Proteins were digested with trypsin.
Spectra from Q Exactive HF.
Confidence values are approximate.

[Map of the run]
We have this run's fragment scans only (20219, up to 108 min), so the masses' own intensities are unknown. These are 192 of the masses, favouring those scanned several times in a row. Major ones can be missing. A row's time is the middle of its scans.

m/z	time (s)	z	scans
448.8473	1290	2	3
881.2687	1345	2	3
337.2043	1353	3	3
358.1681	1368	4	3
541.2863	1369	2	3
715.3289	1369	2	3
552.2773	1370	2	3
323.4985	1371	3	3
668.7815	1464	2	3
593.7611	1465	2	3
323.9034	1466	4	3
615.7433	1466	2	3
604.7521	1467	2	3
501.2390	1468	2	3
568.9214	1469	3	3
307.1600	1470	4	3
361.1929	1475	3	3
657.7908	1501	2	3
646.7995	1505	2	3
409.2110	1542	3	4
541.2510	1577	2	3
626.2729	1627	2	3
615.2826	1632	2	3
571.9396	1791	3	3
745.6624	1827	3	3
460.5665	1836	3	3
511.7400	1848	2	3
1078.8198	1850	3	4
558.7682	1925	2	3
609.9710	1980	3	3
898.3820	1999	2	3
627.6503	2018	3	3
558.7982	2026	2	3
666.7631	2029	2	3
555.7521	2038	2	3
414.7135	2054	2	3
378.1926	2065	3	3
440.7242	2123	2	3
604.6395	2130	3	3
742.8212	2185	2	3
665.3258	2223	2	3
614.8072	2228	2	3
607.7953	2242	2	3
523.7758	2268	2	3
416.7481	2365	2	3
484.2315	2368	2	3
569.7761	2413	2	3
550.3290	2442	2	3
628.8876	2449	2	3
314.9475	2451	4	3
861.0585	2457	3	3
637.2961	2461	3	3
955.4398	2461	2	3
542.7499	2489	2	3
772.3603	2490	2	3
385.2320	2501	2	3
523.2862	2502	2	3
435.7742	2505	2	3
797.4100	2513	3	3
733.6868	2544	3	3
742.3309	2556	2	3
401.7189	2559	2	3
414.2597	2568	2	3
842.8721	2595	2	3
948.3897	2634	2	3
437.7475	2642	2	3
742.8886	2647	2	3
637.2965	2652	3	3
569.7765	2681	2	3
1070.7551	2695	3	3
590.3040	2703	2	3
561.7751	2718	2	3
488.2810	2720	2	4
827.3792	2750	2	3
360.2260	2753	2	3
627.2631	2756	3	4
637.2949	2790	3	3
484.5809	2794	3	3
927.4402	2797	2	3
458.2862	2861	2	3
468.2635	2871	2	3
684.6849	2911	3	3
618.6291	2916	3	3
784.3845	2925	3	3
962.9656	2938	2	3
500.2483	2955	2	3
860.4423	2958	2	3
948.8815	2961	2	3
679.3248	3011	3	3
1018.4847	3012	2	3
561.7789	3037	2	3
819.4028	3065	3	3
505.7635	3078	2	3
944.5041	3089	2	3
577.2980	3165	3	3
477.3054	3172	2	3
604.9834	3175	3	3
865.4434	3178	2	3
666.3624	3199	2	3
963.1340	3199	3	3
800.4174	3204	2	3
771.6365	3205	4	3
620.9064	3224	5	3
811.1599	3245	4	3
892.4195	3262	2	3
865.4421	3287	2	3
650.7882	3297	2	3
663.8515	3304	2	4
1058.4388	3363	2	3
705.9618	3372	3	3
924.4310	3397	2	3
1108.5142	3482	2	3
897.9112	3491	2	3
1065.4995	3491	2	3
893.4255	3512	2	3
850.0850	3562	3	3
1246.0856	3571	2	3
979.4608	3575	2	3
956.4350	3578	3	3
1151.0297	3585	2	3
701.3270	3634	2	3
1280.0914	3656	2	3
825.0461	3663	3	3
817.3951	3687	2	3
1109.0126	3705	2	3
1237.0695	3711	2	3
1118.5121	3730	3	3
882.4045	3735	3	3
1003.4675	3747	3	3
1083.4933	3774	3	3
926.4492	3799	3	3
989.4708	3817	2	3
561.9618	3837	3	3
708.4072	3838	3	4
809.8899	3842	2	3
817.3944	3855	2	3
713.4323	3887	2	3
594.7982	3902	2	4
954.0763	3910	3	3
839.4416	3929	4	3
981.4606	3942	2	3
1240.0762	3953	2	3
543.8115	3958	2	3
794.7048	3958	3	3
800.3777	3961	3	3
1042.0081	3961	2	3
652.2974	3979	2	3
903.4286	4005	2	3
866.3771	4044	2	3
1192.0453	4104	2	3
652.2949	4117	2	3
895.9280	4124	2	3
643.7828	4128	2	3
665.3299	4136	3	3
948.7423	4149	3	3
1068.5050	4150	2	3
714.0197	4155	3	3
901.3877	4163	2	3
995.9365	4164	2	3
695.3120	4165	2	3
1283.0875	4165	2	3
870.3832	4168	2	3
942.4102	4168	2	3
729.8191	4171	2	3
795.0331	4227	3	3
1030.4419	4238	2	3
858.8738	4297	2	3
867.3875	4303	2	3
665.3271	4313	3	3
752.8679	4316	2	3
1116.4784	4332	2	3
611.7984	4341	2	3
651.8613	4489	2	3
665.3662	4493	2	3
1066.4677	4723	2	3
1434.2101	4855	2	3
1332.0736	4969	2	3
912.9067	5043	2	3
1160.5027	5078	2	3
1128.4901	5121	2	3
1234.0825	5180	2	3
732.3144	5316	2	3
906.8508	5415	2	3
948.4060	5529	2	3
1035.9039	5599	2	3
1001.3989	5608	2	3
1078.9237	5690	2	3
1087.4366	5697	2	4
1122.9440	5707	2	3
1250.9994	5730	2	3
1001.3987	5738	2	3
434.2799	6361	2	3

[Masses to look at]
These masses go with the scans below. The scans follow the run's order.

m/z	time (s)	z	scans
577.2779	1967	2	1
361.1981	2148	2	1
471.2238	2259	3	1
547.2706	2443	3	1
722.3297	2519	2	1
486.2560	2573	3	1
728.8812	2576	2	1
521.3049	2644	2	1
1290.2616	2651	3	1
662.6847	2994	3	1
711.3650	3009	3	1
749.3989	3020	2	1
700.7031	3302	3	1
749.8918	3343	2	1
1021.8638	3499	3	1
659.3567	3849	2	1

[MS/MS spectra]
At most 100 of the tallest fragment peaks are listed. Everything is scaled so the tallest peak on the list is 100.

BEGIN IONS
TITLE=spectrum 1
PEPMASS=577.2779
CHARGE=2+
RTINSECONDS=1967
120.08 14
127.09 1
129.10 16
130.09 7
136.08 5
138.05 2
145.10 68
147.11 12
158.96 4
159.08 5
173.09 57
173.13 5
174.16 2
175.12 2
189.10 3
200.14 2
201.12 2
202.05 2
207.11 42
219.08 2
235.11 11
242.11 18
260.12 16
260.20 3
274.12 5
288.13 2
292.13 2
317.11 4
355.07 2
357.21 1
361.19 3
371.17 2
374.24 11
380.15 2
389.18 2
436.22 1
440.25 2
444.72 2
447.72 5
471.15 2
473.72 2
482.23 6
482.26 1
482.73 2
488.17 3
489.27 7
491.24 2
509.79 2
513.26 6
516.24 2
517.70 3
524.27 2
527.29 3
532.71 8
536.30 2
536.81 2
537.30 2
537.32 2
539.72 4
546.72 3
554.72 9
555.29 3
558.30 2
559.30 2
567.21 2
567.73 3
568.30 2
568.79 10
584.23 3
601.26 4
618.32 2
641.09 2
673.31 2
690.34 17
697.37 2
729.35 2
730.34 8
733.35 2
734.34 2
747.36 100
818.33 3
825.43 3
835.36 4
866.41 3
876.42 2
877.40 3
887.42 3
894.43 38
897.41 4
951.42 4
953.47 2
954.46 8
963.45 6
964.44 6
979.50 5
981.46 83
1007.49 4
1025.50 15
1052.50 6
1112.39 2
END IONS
Proposed peptides:
1. TASFGNSDNIK, 0.99
Peaks accounted for:
m/z 147.11: y1
m/z 260.20: y2
m/z 374.24: y3
m/z 489.27: y4
m/z 690.34: y6
m/z 747.36: y7
m/z 894.43: y8
m/z 447.72: y8++
m/z 981.46: y9
m/z 491.24: y9++
m/z 1052.50: y10
m/z 173.09: b2
m/z 260.12: b3
m/z 129.10: y1-H2O
m/z 130.09: y1-NH3
m/z 357.21: y3-NH3
m/z 673.31: y6-NH3
m/z 729.35: y7-H2O
m/z 730.34: y7-NH3
m/z 876.42: y8-H2O
m/z 877.40: y8-NH3
m/z 963.45: y9-H2O
m/z 964.44: y9-NH3
m/z 482.23: y9-H2O++
m/z 482.73: y9-NH3++
m/z 242.11: b3-H2O
m/z 389.18: b4-H2O
m/z 145.10: a2
m/z 159.08: internal AS
m/z 207.11: internal SF-CO
m/z 235.11: internal SF
m/z 274.12: internal SFG-H2O
m/z 292.13: internal SFG
m/z 317.11: internal NSD
m/z 120.08: Imm-F

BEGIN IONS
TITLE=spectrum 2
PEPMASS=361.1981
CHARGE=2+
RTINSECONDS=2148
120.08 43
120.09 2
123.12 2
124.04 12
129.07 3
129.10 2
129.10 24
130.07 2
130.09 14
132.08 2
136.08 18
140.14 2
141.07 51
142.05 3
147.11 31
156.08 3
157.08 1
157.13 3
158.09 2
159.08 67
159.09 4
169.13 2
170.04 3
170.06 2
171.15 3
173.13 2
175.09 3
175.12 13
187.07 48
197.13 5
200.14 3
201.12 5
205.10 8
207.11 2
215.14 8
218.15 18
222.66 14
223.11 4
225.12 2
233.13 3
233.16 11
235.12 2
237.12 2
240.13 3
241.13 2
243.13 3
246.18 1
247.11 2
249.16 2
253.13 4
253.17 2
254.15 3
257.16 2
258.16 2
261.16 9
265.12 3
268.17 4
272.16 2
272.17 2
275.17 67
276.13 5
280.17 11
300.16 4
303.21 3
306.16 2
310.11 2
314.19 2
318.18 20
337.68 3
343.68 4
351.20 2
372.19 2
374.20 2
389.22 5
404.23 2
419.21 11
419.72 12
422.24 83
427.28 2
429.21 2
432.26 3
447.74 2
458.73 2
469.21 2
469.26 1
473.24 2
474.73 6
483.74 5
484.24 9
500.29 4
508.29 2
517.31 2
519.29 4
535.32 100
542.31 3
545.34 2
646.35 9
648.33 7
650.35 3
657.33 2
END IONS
Proposed peptides:
1. GELFGAK, 0.98
Peaks accounted for:
m/z 147.11: y1
m/z 218.15: y2
m/z 275.17: y3
m/z 422.24: y4
m/z 535.32: y5
m/z 268.17: y5++
m/z 187.07: b2
m/z 300.16: b3
m/z 129.10: y1-H2O
m/z 130.09: y1-NH3
m/z 200.14: y2-H2O
m/z 201.12: y2-NH3
m/z 257.16: y3-H2O
m/z 404.23: y4-H2O
m/z 646.35: y6-H2O
m/z 429.21: b4-H2O
m/z 159.08: a2
m/z 272.16: a3
m/z 129.07: internal GA
m/z 205.10: internal FG
m/z 215.14: internal EL-CO
m/z 225.12: internal EL-H2O
m/z 233.16: internal LF-CO
m/z 243.13: internal EL
m/z 261.16: internal LF
m/z 276.13: internal FGA
m/z 318.18: internal LFG
m/z 389.22: internal LFGA
m/z 120.08: Imm-F

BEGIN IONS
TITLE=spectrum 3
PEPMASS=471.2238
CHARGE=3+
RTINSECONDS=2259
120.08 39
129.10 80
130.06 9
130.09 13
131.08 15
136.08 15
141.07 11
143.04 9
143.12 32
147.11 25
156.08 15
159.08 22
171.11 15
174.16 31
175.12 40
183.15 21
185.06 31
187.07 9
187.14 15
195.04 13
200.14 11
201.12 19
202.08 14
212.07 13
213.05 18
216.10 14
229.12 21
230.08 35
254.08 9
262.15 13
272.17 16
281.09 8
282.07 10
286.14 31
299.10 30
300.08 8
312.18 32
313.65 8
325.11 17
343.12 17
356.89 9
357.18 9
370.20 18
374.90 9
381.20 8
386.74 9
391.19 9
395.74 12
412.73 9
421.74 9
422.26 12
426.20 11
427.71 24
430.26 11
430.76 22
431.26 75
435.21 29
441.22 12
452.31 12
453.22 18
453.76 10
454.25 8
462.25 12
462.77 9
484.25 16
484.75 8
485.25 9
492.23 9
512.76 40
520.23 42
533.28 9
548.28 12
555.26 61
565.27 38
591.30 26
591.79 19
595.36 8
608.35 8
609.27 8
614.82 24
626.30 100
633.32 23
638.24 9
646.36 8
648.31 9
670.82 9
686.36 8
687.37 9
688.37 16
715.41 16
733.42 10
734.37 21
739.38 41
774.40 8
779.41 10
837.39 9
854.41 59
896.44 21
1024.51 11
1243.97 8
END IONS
Proposed peptides:
1. DNSAGLDLANEHR, 0.99
Peaks accounted for:
m/z 175.12: y1
m/z 312.18: y2
m/z 441.22: y3
m/z 555.26: y4
m/z 626.30: y5
m/z 313.65: y5++
m/z 739.38: y6
m/z 370.20: y6++
m/z 854.41: y7
m/z 427.71: y7++
m/z 484.25: y8++
m/z 1024.51: y9
m/z 512.76: y9++
m/z 548.28: y10++
m/z 591.79: y11++
m/z 230.08: b2
m/z 609.27: y5-NH3
m/z 837.39: y7-NH3
m/z 212.07: b2-H2O
m/z 213.05: b2-NH3
m/z 299.10: b3-H2O
m/z 300.08: b3-NH3
m/z 202.08: a2
m/z 216.10: internal SAG
m/z 286.14: internal GLD
m/z 357.18: internal AGLD

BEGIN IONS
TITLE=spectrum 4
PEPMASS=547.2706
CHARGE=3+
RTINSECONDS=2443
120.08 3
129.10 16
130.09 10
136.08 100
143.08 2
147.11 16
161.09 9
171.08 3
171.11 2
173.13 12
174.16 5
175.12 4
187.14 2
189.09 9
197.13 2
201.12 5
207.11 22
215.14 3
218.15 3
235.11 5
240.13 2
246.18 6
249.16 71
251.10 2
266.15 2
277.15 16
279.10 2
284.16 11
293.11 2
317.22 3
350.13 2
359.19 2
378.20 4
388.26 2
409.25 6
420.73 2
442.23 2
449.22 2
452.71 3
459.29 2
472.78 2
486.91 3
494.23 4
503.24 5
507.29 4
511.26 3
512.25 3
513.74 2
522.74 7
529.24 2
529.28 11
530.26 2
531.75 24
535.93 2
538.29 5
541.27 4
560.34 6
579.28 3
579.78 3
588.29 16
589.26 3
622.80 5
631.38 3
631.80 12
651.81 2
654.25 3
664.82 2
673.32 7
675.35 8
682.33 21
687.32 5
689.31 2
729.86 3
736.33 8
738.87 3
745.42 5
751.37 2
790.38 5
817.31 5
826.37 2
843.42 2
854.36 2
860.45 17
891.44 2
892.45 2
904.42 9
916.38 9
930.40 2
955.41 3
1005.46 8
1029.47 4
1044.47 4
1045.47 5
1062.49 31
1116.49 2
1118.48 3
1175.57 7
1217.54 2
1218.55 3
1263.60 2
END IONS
Proposed peptides:
1. YLTSLGTNDHEYVK, 0.99
Peaks accounted for:
m/z 147.11: y1
m/z 246.18: y2
m/z 409.25: y3
m/z 538.29: y4
m/z 675.35: y5
m/z 790.38: y6
m/z 904.42: y7
m/z 452.71: y7++
m/z 1005.46: y8
m/z 503.24: y8++
m/z 1062.49: y9
m/z 531.75: y9++
m/z 1175.57: y10
m/z 588.29: y10++
m/z 631.80: y11++
m/z 682.33: y12++
m/z 738.87: y13++
m/z 277.15: b2
m/z 378.20: b3
m/z 129.10: y1-H2O
m/z 130.09: y1-NH3
m/z 494.23: y8-H2O++
m/z 1044.47: y9-H2O
m/z 522.74: y9-H2O++
m/z 579.28: y10-H2O++
m/z 622.80: y11-H2O++
m/z 673.32: y12-H2O++
m/z 729.86: y13-H2O++
m/z 249.16: a2
m/z 541.27: precursor-H2O+++
m/z 161.09: internal TS-CO
m/z 171.08: internal TS-H2O
m/z 171.11: internal LG
m/z 173.13: internal SL-CO
m/z 187.14: internal LT-CO
m/z 189.09: internal TS
m/z 197.13: internal LT-H2O
m/z 201.12: internal SL
m/z 215.14: internal LT
m/z 293.11: internal EY
m/z 359.19: internal TSLG
m/z 529.24: internal HEYV
m/z 136.08: Imm-Y
m/z 579.78: y10-H2O++ isotope
m/z 1045.47: y9-H2O isotope

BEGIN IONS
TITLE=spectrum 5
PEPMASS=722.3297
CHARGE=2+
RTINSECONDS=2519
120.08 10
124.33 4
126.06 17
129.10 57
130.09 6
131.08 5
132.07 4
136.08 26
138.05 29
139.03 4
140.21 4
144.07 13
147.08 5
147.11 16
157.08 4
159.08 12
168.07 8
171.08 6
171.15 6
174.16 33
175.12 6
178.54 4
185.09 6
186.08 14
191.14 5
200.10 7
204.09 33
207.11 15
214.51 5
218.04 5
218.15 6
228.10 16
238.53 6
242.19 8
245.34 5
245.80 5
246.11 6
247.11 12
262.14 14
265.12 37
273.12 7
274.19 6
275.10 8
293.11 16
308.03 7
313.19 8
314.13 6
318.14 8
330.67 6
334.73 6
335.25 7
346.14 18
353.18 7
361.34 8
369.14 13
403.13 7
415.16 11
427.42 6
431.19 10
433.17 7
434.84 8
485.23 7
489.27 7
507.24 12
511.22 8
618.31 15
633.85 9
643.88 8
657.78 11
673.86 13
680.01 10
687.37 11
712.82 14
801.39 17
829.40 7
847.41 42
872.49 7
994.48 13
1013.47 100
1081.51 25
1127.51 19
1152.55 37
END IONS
Proposed peptides:
1. GTSANPDTYFQSR, 0.75
Peaks accounted for:
m/z 175.12: y1
m/z 801.39: y6
m/z 1013.47: y8
m/z 507.24: y8++
m/z 1127.51: y9
m/z 159.08: b2
m/z 246.11: b3
m/z 431.19: b5
m/z 228.10: b3-H2O
m/z 511.22: b6-NH3
m/z 131.08: a2
m/z 273.12: internal SAN
m/z 314.13: internal PDT
m/z 120.08: Imm-F
m/z 136.08: Imm-Y
Probable co-eluting peptide: EYASFTQEQVDK (2+), giving y1 147.11, y2 262.14, b2 293.11, y4 489.27, y5 618.31, y7 847.41, y8 994.48, y9 1081.51, y10 1152.55

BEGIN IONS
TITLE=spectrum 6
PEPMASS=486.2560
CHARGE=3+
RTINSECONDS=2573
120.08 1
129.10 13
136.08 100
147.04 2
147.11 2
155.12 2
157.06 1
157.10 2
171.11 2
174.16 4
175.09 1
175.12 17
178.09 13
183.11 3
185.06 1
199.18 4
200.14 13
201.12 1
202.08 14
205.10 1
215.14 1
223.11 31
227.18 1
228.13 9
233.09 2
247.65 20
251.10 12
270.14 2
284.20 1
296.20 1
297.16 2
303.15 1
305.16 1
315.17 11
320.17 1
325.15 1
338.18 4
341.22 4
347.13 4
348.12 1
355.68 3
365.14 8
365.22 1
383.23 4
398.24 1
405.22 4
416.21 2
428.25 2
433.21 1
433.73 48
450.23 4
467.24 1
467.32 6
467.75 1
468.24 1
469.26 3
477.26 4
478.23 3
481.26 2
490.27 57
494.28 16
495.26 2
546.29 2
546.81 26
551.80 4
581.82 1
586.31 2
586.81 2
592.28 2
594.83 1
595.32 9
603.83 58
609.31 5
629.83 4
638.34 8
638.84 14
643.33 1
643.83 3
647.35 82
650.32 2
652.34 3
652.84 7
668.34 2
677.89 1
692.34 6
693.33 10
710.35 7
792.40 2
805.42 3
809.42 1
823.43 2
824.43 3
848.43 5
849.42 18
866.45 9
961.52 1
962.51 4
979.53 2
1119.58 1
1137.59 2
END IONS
Proposed peptides:
1. YSNLIGVTDYRR, 0.70
2. YSNLLGVTDYRR, 0.25
The I/L forms fit the peaks equally well.
Peaks accounted for (best match):
m/z 175.12: y1
m/z 494.28: y3
m/z 247.65: y3++
m/z 609.31: y4
m/z 305.16: y4++
m/z 710.35: y5
m/z 355.68: y5++
m/z 809.42: y6
m/z 405.22: y6++
m/z 866.45: y7
m/z 433.73: y7++
m/z 979.53: y8
m/z 490.27: y8++
m/z 546.81: y9++
m/z 603.83: y10++
m/z 647.35: y11++
m/z 251.10: b2
m/z 365.14: b3
m/z 478.23: b4
m/z 477.26: y3-NH3
m/z 592.28: y4-NH3
m/z 693.33: y5-NH3
m/z 792.40: y6-NH3
m/z 848.43: y7-H2O
m/z 849.42: y7-NH3
m/z 961.52: y8-H2O
m/z 962.51: y8-NH3
m/z 481.26: y8-H2O++
m/z 594.83: y10-H2O++
m/z 595.32: y10-NH3++
m/z 638.34: y11-H2O++
m/z 638.84: y11-NH3++
m/z 233.09: b2-H2O
m/z 347.13: b3-H2O
m/z 348.12: b3-NH3
m/z 223.11: a2
m/z 450.23: a4
m/z 129.10: internal GV-CO
m/z 157.10: internal GV
m/z 171.11: internal IG
m/z 183.11: internal VT-H2O
m/z 199.18: internal LI-CO
m/z 200.14: internal NL-CO
m/z 201.12: internal VT
m/z 202.08: internal SN
m/z 227.18: internal LI
m/z 228.13: internal NL
m/z 284.20: internal LIG
m/z 297.16: internal SNL-H2O
m/z 315.17: internal SNL
m/z 320.17: internal YR
m/z 341.22: internal NLI
m/z 398.24: internal NLIG
m/z 428.25: internal SNLI
m/z 136.08: Imm-Y

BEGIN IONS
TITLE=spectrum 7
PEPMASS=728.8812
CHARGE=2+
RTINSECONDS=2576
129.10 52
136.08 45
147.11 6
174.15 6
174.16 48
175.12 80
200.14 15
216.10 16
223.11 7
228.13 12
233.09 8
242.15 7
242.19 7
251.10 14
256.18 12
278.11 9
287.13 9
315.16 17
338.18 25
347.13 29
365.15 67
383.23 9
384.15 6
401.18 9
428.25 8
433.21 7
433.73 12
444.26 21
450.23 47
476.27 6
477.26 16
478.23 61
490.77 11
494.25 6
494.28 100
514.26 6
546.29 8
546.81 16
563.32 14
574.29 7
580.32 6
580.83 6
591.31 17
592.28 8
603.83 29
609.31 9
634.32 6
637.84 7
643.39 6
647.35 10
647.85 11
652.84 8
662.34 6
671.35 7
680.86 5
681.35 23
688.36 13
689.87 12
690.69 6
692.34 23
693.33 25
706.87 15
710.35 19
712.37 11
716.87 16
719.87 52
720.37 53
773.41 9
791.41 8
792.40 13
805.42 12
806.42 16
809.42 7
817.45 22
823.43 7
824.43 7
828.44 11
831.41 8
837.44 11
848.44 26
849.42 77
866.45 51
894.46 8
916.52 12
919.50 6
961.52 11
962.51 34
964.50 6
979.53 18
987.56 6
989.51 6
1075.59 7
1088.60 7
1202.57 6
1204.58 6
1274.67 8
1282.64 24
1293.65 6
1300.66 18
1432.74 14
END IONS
Proposed peptides:
1. YSNLIGVTDYRR, 0.70
2. YSNLLGVTDYRR, 0.25
The I/L forms fit the peaks equally well.
Peaks accounted for (best match):
m/z 175.12: y1
m/z 494.28: y3
m/z 609.31: y4
m/z 710.35: y5
m/z 809.42: y6
m/z 866.45: y7
m/z 433.73: y7++
m/z 979.53: y8
m/z 546.81: y9++
m/z 603.83: y10++
m/z 647.35: y11++
m/z 251.10: b2
m/z 365.15: b3
m/z 478.23: b4
m/z 591.31: b5
m/z 1282.64: b11
m/z 476.27: y3-H2O
m/z 477.26: y3-NH3
m/z 592.28: y4-NH3
m/z 693.33: y5-NH3
m/z 791.41: y6-H2O
m/z 792.40: y6-NH3
m/z 849.42: y7-NH3
m/z 961.52: y8-H2O
m/z 962.51: y8-NH3
m/z 1075.59: y9-NH3
m/z 233.09: b2-H2O
m/z 347.13: b3-H2O
m/z 574.29: b5-NH3
m/z 223.11: a2
m/z 450.23: a4
m/z 563.32: a5
m/z 719.87: precursor-H2O++
m/z 720.37: precursor-NH3++
m/z 200.14: internal NL-CO
m/z 228.13: internal NL
m/z 315.16: internal SNL
m/z 428.25: internal SNLI
m/z 136.08: Imm-Y
m/z 647.85: y11++ isotope

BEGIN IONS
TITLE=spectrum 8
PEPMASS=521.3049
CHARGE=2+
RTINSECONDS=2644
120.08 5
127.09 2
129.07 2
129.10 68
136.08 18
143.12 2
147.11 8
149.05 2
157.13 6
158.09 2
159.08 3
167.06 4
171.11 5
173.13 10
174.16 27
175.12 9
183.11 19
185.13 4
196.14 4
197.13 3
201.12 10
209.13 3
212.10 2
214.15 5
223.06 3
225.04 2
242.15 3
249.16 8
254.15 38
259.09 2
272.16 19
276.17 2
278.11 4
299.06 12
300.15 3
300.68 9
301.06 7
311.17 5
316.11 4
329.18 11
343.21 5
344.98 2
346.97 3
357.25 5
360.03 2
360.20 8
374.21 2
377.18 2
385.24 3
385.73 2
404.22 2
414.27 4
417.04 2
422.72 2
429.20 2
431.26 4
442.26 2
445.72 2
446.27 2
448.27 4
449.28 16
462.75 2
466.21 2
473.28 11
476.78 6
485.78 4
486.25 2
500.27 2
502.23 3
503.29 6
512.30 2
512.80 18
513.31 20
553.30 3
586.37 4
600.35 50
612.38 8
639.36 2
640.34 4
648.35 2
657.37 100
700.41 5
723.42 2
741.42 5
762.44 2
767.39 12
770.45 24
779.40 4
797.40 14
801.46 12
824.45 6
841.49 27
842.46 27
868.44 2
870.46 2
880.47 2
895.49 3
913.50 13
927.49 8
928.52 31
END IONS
Proposed peptides:
1. ISALGPGGLTR, 0.99
Peaks accounted for:
m/z 175.12: y1
m/z 276.17: y2
m/z 446.27: y4
m/z 503.29: y5
m/z 600.35: y6
m/z 300.68: y6++
m/z 657.37: y7
m/z 329.18: y7++
m/z 770.45: y8
m/z 385.73: y8++
m/z 841.49: y9
m/z 928.52: y10
m/z 201.12: b2
m/z 272.16: b3
m/z 385.24: b4
m/z 442.26: b5
m/z 158.09: y1-NH3
m/z 639.36: y7-H2O
m/z 640.34: y7-NH3
m/z 824.45: y9-NH3
m/z 183.11: b2-H2O
m/z 254.15: b3-H2O
m/z 173.13: a2
m/z 357.25: a4
m/z 414.27: a5
m/z 512.30: precursor-H2O++
m/z 143.12: internal LG-CO
m/z 157.13: internal AL-CO
m/z 159.08: internal SA
m/z 171.11: internal LG
m/z 185.13: internal AL
m/z 212.10: internal GPG
m/z 242.15: internal ALG

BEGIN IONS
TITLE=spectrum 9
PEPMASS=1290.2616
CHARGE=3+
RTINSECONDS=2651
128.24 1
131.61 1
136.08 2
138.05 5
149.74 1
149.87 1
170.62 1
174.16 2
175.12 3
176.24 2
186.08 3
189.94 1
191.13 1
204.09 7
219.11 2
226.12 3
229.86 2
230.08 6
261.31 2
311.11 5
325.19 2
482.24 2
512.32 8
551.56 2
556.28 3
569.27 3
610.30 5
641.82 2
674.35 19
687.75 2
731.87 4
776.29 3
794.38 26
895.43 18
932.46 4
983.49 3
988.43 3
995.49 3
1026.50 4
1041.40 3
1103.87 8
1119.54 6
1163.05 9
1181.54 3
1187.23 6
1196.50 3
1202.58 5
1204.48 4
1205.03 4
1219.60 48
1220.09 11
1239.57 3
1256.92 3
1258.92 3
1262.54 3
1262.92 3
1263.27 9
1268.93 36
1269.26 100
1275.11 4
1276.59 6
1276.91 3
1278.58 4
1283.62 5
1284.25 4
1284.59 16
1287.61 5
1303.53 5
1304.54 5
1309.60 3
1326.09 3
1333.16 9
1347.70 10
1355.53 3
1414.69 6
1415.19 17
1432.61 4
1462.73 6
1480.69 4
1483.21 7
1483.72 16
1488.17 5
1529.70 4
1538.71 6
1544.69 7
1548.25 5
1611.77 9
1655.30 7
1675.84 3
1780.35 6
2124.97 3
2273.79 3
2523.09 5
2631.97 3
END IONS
Proposed peptides:
1. YM(ox)SYSGAQHYVQISGESTSTNVDKPQVTPQSGSYR, 0.99
Peaks accounted for:
m/z 175.12: y1
m/z 482.24: y4
m/z 569.27: y5
m/z 794.38: y7
m/z 895.43: y8
m/z 1219.60: y11
m/z 610.30: y11++
m/z 1347.70: y12
m/z 674.35: y12++
m/z 1462.73: y13
m/z 731.87: y13++
m/z 1675.84: y15
m/z 932.46: y17++
m/z 1026.50: y19++
m/z 1119.54: y21++
m/z 1163.05: y22++
m/z 1283.62: y24++
m/z 1333.16: y25++
m/z 1414.69: y26++
m/z 1483.21: y27++
m/z 311.11: b2
m/z 776.29: b7
m/z 1041.40: b9
m/z 1204.48: b10
m/z 1303.53: b11
m/z 1544.69: b13
m/z 1202.58: y11-NH3
m/z 1275.11: y24-NH3++
m/z 1480.69: b13-CH4SO
m/z 1529.70: b28-NH3++
m/z 1268.93: precursor-CH4SO+++
m/z 1284.25: precursor-H2O+++
m/z 1284.59: precursor-NH3+++
m/z 226.12: internal PQ
m/z 325.19: internal PQV
m/z 136.08: Imm-Y
m/z 1269.26: precursor-CH4SO+++ isotope
m/z 1304.54: b11 isotope
m/z 1415.19: y26++ isotope
m/z 1483.72: y27++ isotope

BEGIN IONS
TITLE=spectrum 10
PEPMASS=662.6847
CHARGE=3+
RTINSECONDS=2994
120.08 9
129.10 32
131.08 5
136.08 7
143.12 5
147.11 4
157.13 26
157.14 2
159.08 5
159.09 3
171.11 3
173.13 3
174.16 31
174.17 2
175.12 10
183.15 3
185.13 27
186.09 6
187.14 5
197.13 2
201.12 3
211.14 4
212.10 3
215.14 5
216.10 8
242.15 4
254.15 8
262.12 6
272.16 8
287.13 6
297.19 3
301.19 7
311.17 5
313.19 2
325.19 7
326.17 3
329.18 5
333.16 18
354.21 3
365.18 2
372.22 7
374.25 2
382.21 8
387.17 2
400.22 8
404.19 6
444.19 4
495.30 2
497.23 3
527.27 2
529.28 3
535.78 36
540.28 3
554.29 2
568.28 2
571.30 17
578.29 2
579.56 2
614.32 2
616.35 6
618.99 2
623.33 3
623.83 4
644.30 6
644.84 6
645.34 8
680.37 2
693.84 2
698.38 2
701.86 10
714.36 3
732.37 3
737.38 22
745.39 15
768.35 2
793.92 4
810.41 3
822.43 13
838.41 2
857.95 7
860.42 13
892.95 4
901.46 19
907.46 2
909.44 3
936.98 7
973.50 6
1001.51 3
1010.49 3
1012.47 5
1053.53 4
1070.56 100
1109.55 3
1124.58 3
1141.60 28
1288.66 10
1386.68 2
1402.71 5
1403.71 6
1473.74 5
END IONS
Proposed peptides:
1. IASAGIANFAPLDEQNAKR, 0.99
Peaks accounted for:
m/z 175.12: y1
m/z 374.25: y3
m/z 616.35: y5
m/z 745.39: y6
m/z 860.42: y7
m/z 973.50: y8
m/z 1070.56: y9
m/z 535.78: y9++
m/z 1141.60: y10
m/z 571.30: y10++
m/z 1288.66: y11
m/z 644.84: y11++
m/z 1402.71: y12
m/z 701.86: y12++
m/z 1473.74: y13
m/z 737.38: y13++
m/z 793.92: y14++
m/z 822.43: y15++
m/z 857.95: y16++
m/z 901.46: y17++
m/z 936.98: y18++
m/z 185.13: b2
m/z 272.16: b3
m/z 400.22: b5
m/z 698.38: b8
m/z 1053.53: y9-NH3
m/z 527.27: y9-NH3++
m/z 1124.58: y10-NH3
m/z 892.95: y17-NH3++
m/z 254.15: b3-H2O
m/z 325.19: b4-H2O
m/z 382.21: b5-H2O
m/z 495.30: b6-H2O
m/z 680.37: b8-H2O
m/z 157.13: a2
m/z 372.22: a5
m/z 131.08: internal AS-CO
m/z 143.12: internal GI-CO
m/z 159.08: internal AS
m/z 171.11: internal GI
m/z 183.15: internal PL-CO
m/z 186.09: internal AN
m/z 211.14: internal PL
m/z 216.10: internal SAG
m/z 242.15: internal AGI
m/z 262.12: internal NF
m/z 287.13: internal ASAG
m/z 313.19: internal AGIA
m/z 326.17: internal PLD
m/z 329.18: internal SAGI
m/z 333.16: internal ANF
m/z 404.19: internal ANFA
m/z 120.08: Imm-F
m/z 645.34: y11++ isotope
m/z 1403.71: y12 isotope
Probable co-eluting peptide: TLVTANLTGDYR (2+), giving b2 215.14, y7 838.41, y8 909.44, y9 1010.49, y10 1109.55

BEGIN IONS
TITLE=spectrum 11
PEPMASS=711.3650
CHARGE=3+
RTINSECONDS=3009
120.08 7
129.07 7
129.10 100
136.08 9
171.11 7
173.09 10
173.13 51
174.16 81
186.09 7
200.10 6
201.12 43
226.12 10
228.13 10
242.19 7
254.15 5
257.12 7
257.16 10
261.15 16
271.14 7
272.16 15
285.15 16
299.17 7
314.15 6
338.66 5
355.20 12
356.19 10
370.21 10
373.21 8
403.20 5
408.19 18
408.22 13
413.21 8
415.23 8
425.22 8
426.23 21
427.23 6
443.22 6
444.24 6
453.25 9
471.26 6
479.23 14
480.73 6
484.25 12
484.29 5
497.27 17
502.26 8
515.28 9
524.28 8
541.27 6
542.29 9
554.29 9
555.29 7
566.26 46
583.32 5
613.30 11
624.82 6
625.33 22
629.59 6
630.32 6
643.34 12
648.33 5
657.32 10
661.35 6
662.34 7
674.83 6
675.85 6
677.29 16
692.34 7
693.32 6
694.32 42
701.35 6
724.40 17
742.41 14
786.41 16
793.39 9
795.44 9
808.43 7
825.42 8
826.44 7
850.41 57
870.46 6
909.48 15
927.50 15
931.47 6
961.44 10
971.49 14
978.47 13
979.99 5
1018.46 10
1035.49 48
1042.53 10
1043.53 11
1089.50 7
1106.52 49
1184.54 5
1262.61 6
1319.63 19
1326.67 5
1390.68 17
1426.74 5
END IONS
Proposed peptides:
1. SLATAAGAVAGGVAGQGVQSAM(ox)NK, 0.99
Peaks accounted for:
m/z 261.15: y2
m/z 408.19: y3
m/z 479.23: y4
m/z 566.26: y5
m/z 694.32: y6
m/z 793.39: y7
m/z 850.41: y8
m/z 978.47: y9
m/z 1035.49: y10
m/z 1106.52: y11
m/z 1262.61: y13
m/z 1319.63: y14
m/z 1390.68: y15
m/z 201.12: b2
m/z 272.16: b3
m/z 373.21: b4
m/z 444.24: b5
m/z 515.28: b6
m/z 643.34: b8
m/z 742.41: b9
m/z 870.46: b11
m/z 129.10: y1-H2O
m/z 415.23: y4-CH4SO
m/z 502.26: y5-CH4SO
m/z 630.32: y6-CH4SO
m/z 677.29: y6-NH3
m/z 338.66: y6-H2O++
m/z 786.41: y8-CH4SO
m/z 961.44: y9-NH3
m/z 480.73: y9-H2O++
m/z 971.49: y10-CH4SO
m/z 1018.46: y10-NH3
m/z 1042.53: y11-CH4SO
m/z 1089.50: y11-NH3
m/z 1326.67: y15-CH4SO
m/z 254.15: b3-H2O
m/z 355.20: b4-H2O
m/z 426.23: b5-H2O
m/z 497.27: b6-H2O
m/z 554.29: b7-H2O
m/z 625.33: b8-H2O
m/z 724.40: b9-H2O
m/z 795.44: b10-H2O
m/z 909.48: b12-H2O
m/z 173.13: a2
m/z 129.07: internal AG
m/z 171.11: internal AV
m/z 173.09: internal AT
m/z 186.09: internal GQ
m/z 200.10: internal AAG
m/z 228.13: internal VQ
m/z 257.12: internal AGQ
m/z 271.14: internal AAGA
m/z 285.15: internal QGV
m/z 299.17: internal AGAV
m/z 314.15: internal AGQG
m/z 356.19: internal VAGQ
m/z 413.21: internal QGVQ
m/z 1043.53: y11-CH4SO isotope

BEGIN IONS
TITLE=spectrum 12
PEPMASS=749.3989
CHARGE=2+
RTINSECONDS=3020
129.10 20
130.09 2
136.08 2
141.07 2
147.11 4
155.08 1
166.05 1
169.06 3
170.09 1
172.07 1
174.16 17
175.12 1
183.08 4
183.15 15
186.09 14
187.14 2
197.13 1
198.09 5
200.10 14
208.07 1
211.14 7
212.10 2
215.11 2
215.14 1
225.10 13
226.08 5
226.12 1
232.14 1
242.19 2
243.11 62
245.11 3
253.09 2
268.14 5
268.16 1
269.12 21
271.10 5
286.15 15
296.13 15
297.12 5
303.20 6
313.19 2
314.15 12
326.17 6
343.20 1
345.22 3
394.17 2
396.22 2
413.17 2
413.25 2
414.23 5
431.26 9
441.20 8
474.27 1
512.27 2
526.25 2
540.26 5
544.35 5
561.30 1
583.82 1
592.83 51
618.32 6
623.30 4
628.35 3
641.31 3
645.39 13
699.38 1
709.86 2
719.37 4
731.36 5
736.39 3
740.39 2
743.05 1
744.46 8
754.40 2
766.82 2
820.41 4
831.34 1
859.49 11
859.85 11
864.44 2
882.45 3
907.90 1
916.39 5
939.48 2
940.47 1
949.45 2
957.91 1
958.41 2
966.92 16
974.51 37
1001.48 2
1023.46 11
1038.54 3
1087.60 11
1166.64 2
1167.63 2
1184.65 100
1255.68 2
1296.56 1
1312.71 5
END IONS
Proposed peptides:
1. ANGAPIDDVTIQGVK, 0.98
Peaks accounted for:
m/z 147.11: y1
m/z 303.20: y3
m/z 431.26: y4
m/z 544.35: y5
m/z 645.39: y6
m/z 744.46: y7
m/z 859.49: y8
m/z 974.51: y9
m/z 1087.60: y10
m/z 1184.65: y11
m/z 592.83: y11++
m/z 1255.68: y12
m/z 628.35: y12++
m/z 1312.71: y13
m/z 186.09: b2
m/z 243.11: b3
m/z 314.15: b4
m/z 129.10: y1-H2O
m/z 130.09: y1-NH3
m/z 413.25: y4-H2O
m/z 414.23: y4-NH3
m/z 1166.64: y11-H2O
m/z 1167.63: y11-NH3
m/z 583.82: y11-H2O++
m/z 169.06: b2-NH3
m/z 225.10: b3-H2O
m/z 226.08: b3-NH3
m/z 296.13: b4-H2O
m/z 297.12: b4-NH3
m/z 394.17: b5-NH3
m/z 215.11: a3
m/z 286.15: a4
m/z 740.39: precursor-H2O++
m/z 172.07: internal NG
m/z 183.15: internal PI-CO
m/z 187.14: internal TI-CO
m/z 197.13: internal TI-H2O
m/z 211.14: internal PI
m/z 215.14: internal TI
m/z 226.12: internal GAP
m/z 326.17: internal PID
m/z 343.20: internal TIQ
m/z 441.20: internal PIDD
m/z 540.26: internal PIDDV
m/z 641.31: internal PIDDVT

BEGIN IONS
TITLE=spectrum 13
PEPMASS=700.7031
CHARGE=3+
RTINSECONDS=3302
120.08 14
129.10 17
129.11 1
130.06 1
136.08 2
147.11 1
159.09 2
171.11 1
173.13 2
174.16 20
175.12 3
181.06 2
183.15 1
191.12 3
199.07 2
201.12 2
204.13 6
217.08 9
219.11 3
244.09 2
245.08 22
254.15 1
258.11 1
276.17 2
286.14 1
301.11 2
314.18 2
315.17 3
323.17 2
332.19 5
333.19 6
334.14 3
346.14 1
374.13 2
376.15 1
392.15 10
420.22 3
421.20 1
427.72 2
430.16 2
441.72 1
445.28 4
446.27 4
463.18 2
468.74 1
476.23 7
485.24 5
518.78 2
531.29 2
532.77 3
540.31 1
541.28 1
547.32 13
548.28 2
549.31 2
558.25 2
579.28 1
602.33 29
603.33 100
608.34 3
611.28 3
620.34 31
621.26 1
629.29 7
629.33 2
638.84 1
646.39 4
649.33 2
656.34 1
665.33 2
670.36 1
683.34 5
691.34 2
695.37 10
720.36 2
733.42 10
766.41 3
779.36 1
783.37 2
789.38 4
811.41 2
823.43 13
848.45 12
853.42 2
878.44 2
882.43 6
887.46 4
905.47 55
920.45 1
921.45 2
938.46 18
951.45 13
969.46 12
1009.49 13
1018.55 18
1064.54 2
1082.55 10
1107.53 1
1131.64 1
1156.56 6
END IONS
Proposed peptides:
1. GDQEKAPGVSIIGDSVTLGTR, 0.99
Peaks accounted for:
m/z 175.12: y1
m/z 276.17: y2
m/z 333.19: y3
m/z 446.27: y4
m/z 547.32: y5
m/z 646.39: y6
m/z 733.42: y7
m/z 848.45: y8
m/z 905.47: y9
m/z 1018.55: y10
m/z 1131.64: y11
m/z 301.11: b3
m/z 430.16: b4
m/z 558.25: b5
m/z 629.29: b6
m/z 783.37: b8
m/z 882.43: b9
m/z 441.72: b9++
m/z 969.46: b10
m/z 485.24: b10++
m/z 1082.55: b11
m/z 887.46: y9-H2O
m/z 611.28: b6-H2O
m/z 951.45: b10-H2O
m/z 476.23: b10-H2O++
m/z 1064.54: b11-H2O
m/z 532.77: b11-H2O++
m/z 254.15: internal PGV
m/z 286.14: internal IGD

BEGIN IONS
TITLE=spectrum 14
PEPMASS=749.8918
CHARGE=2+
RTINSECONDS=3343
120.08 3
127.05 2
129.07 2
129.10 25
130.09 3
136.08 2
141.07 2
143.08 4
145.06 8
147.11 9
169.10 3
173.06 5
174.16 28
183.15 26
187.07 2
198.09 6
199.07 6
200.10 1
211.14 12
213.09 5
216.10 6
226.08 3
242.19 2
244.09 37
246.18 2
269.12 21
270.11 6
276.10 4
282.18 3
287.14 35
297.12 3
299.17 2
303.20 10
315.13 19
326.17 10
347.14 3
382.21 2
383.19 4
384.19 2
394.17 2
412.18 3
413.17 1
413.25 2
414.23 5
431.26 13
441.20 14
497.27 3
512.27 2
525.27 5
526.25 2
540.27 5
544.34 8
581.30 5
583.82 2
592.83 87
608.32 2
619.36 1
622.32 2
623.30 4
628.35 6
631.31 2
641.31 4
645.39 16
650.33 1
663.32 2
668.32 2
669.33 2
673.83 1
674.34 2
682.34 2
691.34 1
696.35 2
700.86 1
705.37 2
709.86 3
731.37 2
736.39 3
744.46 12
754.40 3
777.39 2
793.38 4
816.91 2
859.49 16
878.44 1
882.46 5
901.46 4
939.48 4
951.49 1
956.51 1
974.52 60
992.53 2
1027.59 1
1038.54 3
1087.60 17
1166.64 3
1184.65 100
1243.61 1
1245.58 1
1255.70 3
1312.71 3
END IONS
Against scan 12, this peptide measures about 0.99 Da heavier. Shared peaks include scan 12's y8, y9, y10, y11, y11++, y12, y12++ and y13. Moved by the same mass: scan 12's b2 to 187.07, b3 to 244.09, b4 to 315.13.
Proposed peptides:
1. AN(deam)GAPIDDVTIQGVK, 0.99
Peaks accounted for:
m/z 147.11: y1
m/z 246.18: y2
m/z 303.20: y3
m/z 431.26: y4
m/z 544.34: y5
m/z 645.39: y6
m/z 744.46: y7
m/z 859.49: y8
m/z 974.52: y9
m/z 1087.60: y10
m/z 1184.65: y11
m/z 592.83: y11++
m/z 1255.70: y12
m/z 628.35: y12++
m/z 1312.71: y13
m/z 187.07: b2
m/z 244.09: b3
m/z 315.13: b4
m/z 412.18: b5
m/z 525.27: b6
m/z 129.10: y1-H2O
m/z 130.09: y1-NH3
m/z 413.25: y4-H2O
m/z 414.23: y4-NH3
m/z 956.51: y9-H2O
m/z 1166.64: y11-H2O
m/z 583.82: y11-H2O++
m/z 705.37: y14-H2O++
m/z 226.08: b3-H2O
m/z 297.12: b4-H2O
m/z 394.17: b5-H2O
m/z 216.10: a3
m/z 287.14: a4
m/z 384.19: a5
m/z 497.27: a6
m/z 129.07: internal GA
m/z 145.06: internal N(deam)G-CO
m/z 169.10: internal AP
m/z 173.06: internal N(deam)G
m/z 183.15: internal PI-CO
m/z 211.14: internal PI
m/z 282.18: internal API
m/z 299.17: internal IQG
m/z 326.17: internal PID
m/z 441.20: internal PIDD
m/z 540.27: internal PIDDV
m/z 641.31: internal PIDDVT

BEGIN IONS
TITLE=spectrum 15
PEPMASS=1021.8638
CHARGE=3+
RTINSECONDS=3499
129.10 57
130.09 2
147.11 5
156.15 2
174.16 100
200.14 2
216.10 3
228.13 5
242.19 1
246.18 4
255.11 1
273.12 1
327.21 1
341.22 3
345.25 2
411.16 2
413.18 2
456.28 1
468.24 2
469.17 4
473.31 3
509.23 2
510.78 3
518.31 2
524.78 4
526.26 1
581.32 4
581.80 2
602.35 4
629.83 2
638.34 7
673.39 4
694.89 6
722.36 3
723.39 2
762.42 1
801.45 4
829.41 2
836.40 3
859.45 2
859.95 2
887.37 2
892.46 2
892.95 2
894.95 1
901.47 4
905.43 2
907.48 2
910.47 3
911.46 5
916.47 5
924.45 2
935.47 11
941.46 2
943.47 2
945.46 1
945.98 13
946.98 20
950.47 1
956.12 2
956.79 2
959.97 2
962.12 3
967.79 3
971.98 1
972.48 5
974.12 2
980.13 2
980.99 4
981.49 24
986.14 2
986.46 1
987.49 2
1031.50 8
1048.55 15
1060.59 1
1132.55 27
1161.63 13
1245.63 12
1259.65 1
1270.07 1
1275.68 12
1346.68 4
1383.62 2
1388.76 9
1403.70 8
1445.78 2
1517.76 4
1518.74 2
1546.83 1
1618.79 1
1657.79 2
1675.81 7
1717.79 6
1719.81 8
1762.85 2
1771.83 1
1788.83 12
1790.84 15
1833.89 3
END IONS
Proposed peptides:
1. SQGQLAHNVLLNIGTNGTITDDQAEQVVK, 0.99
Peaks accounted for:
m/z 147.11: y1
m/z 246.18: y2
m/z 345.25: y3
m/z 473.31: y4
m/z 602.35: y5
m/z 673.39: y6
m/z 801.45: y7
m/z 916.47: y8
m/z 1031.50: y9
m/z 1132.55: y10
m/z 1245.63: y11
m/z 1346.68: y12
m/z 1403.70: y13
m/z 1517.76: y14
m/z 1618.79: y15
m/z 1675.81: y16
m/z 894.95: y17++
m/z 216.10: b2
m/z 273.12: b3
m/z 722.36: b7
m/z 836.40: b8
m/z 935.47: b9
m/z 468.24: b9++
m/z 1048.55: b10
m/z 524.78: b10++
m/z 1161.63: b11
m/z 581.32: b11++
m/z 1275.68: b12
m/z 638.34: b12++
m/z 1388.76: b13
m/z 694.89: b13++
m/z 1445.78: b14
m/z 723.39: b14++
m/z 1546.83: b15
m/z 859.45: b17++
m/z 129.10: y1-H2O
m/z 130.09: y1-NH3
m/z 456.28: y4-NH3
m/z 1657.79: y16-H2O
m/z 829.41: y16-H2O++
m/z 255.11: b3-H2O
m/z 629.83: b12-NH3++
m/z 901.47: b18-NH3++
m/z 907.48: a9
m/z 341.22: internal LLN
m/z 859.95: b17++ isotope

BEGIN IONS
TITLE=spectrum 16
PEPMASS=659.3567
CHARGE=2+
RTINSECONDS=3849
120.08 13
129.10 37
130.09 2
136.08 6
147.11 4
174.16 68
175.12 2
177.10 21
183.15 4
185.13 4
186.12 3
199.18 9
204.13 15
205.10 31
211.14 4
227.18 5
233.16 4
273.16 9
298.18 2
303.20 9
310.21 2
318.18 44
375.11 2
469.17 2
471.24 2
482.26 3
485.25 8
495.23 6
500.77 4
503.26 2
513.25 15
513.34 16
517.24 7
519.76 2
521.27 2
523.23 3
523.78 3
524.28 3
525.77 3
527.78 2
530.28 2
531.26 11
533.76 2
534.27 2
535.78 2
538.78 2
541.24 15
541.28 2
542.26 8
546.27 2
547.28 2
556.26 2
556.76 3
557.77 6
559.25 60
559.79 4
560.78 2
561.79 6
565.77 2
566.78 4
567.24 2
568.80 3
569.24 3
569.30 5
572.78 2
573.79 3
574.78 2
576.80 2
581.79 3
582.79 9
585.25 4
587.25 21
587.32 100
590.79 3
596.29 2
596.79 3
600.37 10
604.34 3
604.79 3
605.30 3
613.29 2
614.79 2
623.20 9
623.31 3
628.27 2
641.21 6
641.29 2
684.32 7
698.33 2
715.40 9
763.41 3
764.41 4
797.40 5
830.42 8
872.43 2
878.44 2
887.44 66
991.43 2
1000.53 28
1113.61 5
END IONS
Proposed peptides:
1. GFLLGDDSPIVGK, 0.99
Peaks accounted for:
m/z 147.11: y1
m/z 204.13: y2
m/z 303.20: y3
m/z 513.34: y5
m/z 600.37: y6
m/z 715.40: y7
m/z 830.42: y8
m/z 887.44: y9
m/z 1000.53: y10
m/z 500.77: y10++
m/z 1113.61: y11
m/z 205.10: b2
m/z 318.18: b3
m/z 129.10: y1-H2O
m/z 130.09: y1-NH3
m/z 186.12: y2-H2O
m/z 177.10: a2
m/z 298.18: internal SPI
m/z 310.21: internal PIV
m/z 375.11: internal GDDS
m/z 120.08: Imm-F

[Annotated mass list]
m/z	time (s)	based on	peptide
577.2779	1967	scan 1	TASFGNSDNIK
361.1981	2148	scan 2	GELFGAK
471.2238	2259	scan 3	DNSAGLDLANEHR
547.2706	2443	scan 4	YLTSLGTNDHEYVK
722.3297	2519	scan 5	GTSANPDTYFQSR (uncertain)
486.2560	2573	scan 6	YSNLIGVTDYRR (I or L uncertain)
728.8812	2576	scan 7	YSNLIGVTDYRR (I or L uncertain)
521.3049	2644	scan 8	ISALGPGGLTR
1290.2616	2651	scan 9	YM(ox)SYSGAQHYVQISGESTSTNVDKPQVTPQSGSYR
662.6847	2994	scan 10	IASAGIANFAPLDEQNAKR
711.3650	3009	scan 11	SLATAAGAVAGGVAGQGVQSAM(ox)NK
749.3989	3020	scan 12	ANGAPIDDVTIQGVK
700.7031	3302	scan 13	GDQEKAPGVSIIGDSVTLGTR
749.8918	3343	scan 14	AN(deam)GAPIDDVTIQGVK
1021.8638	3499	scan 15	SQGQLAHNVLLNIGTNGTITDDQAEQVVK
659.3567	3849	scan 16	GFLLGDDSPIVGK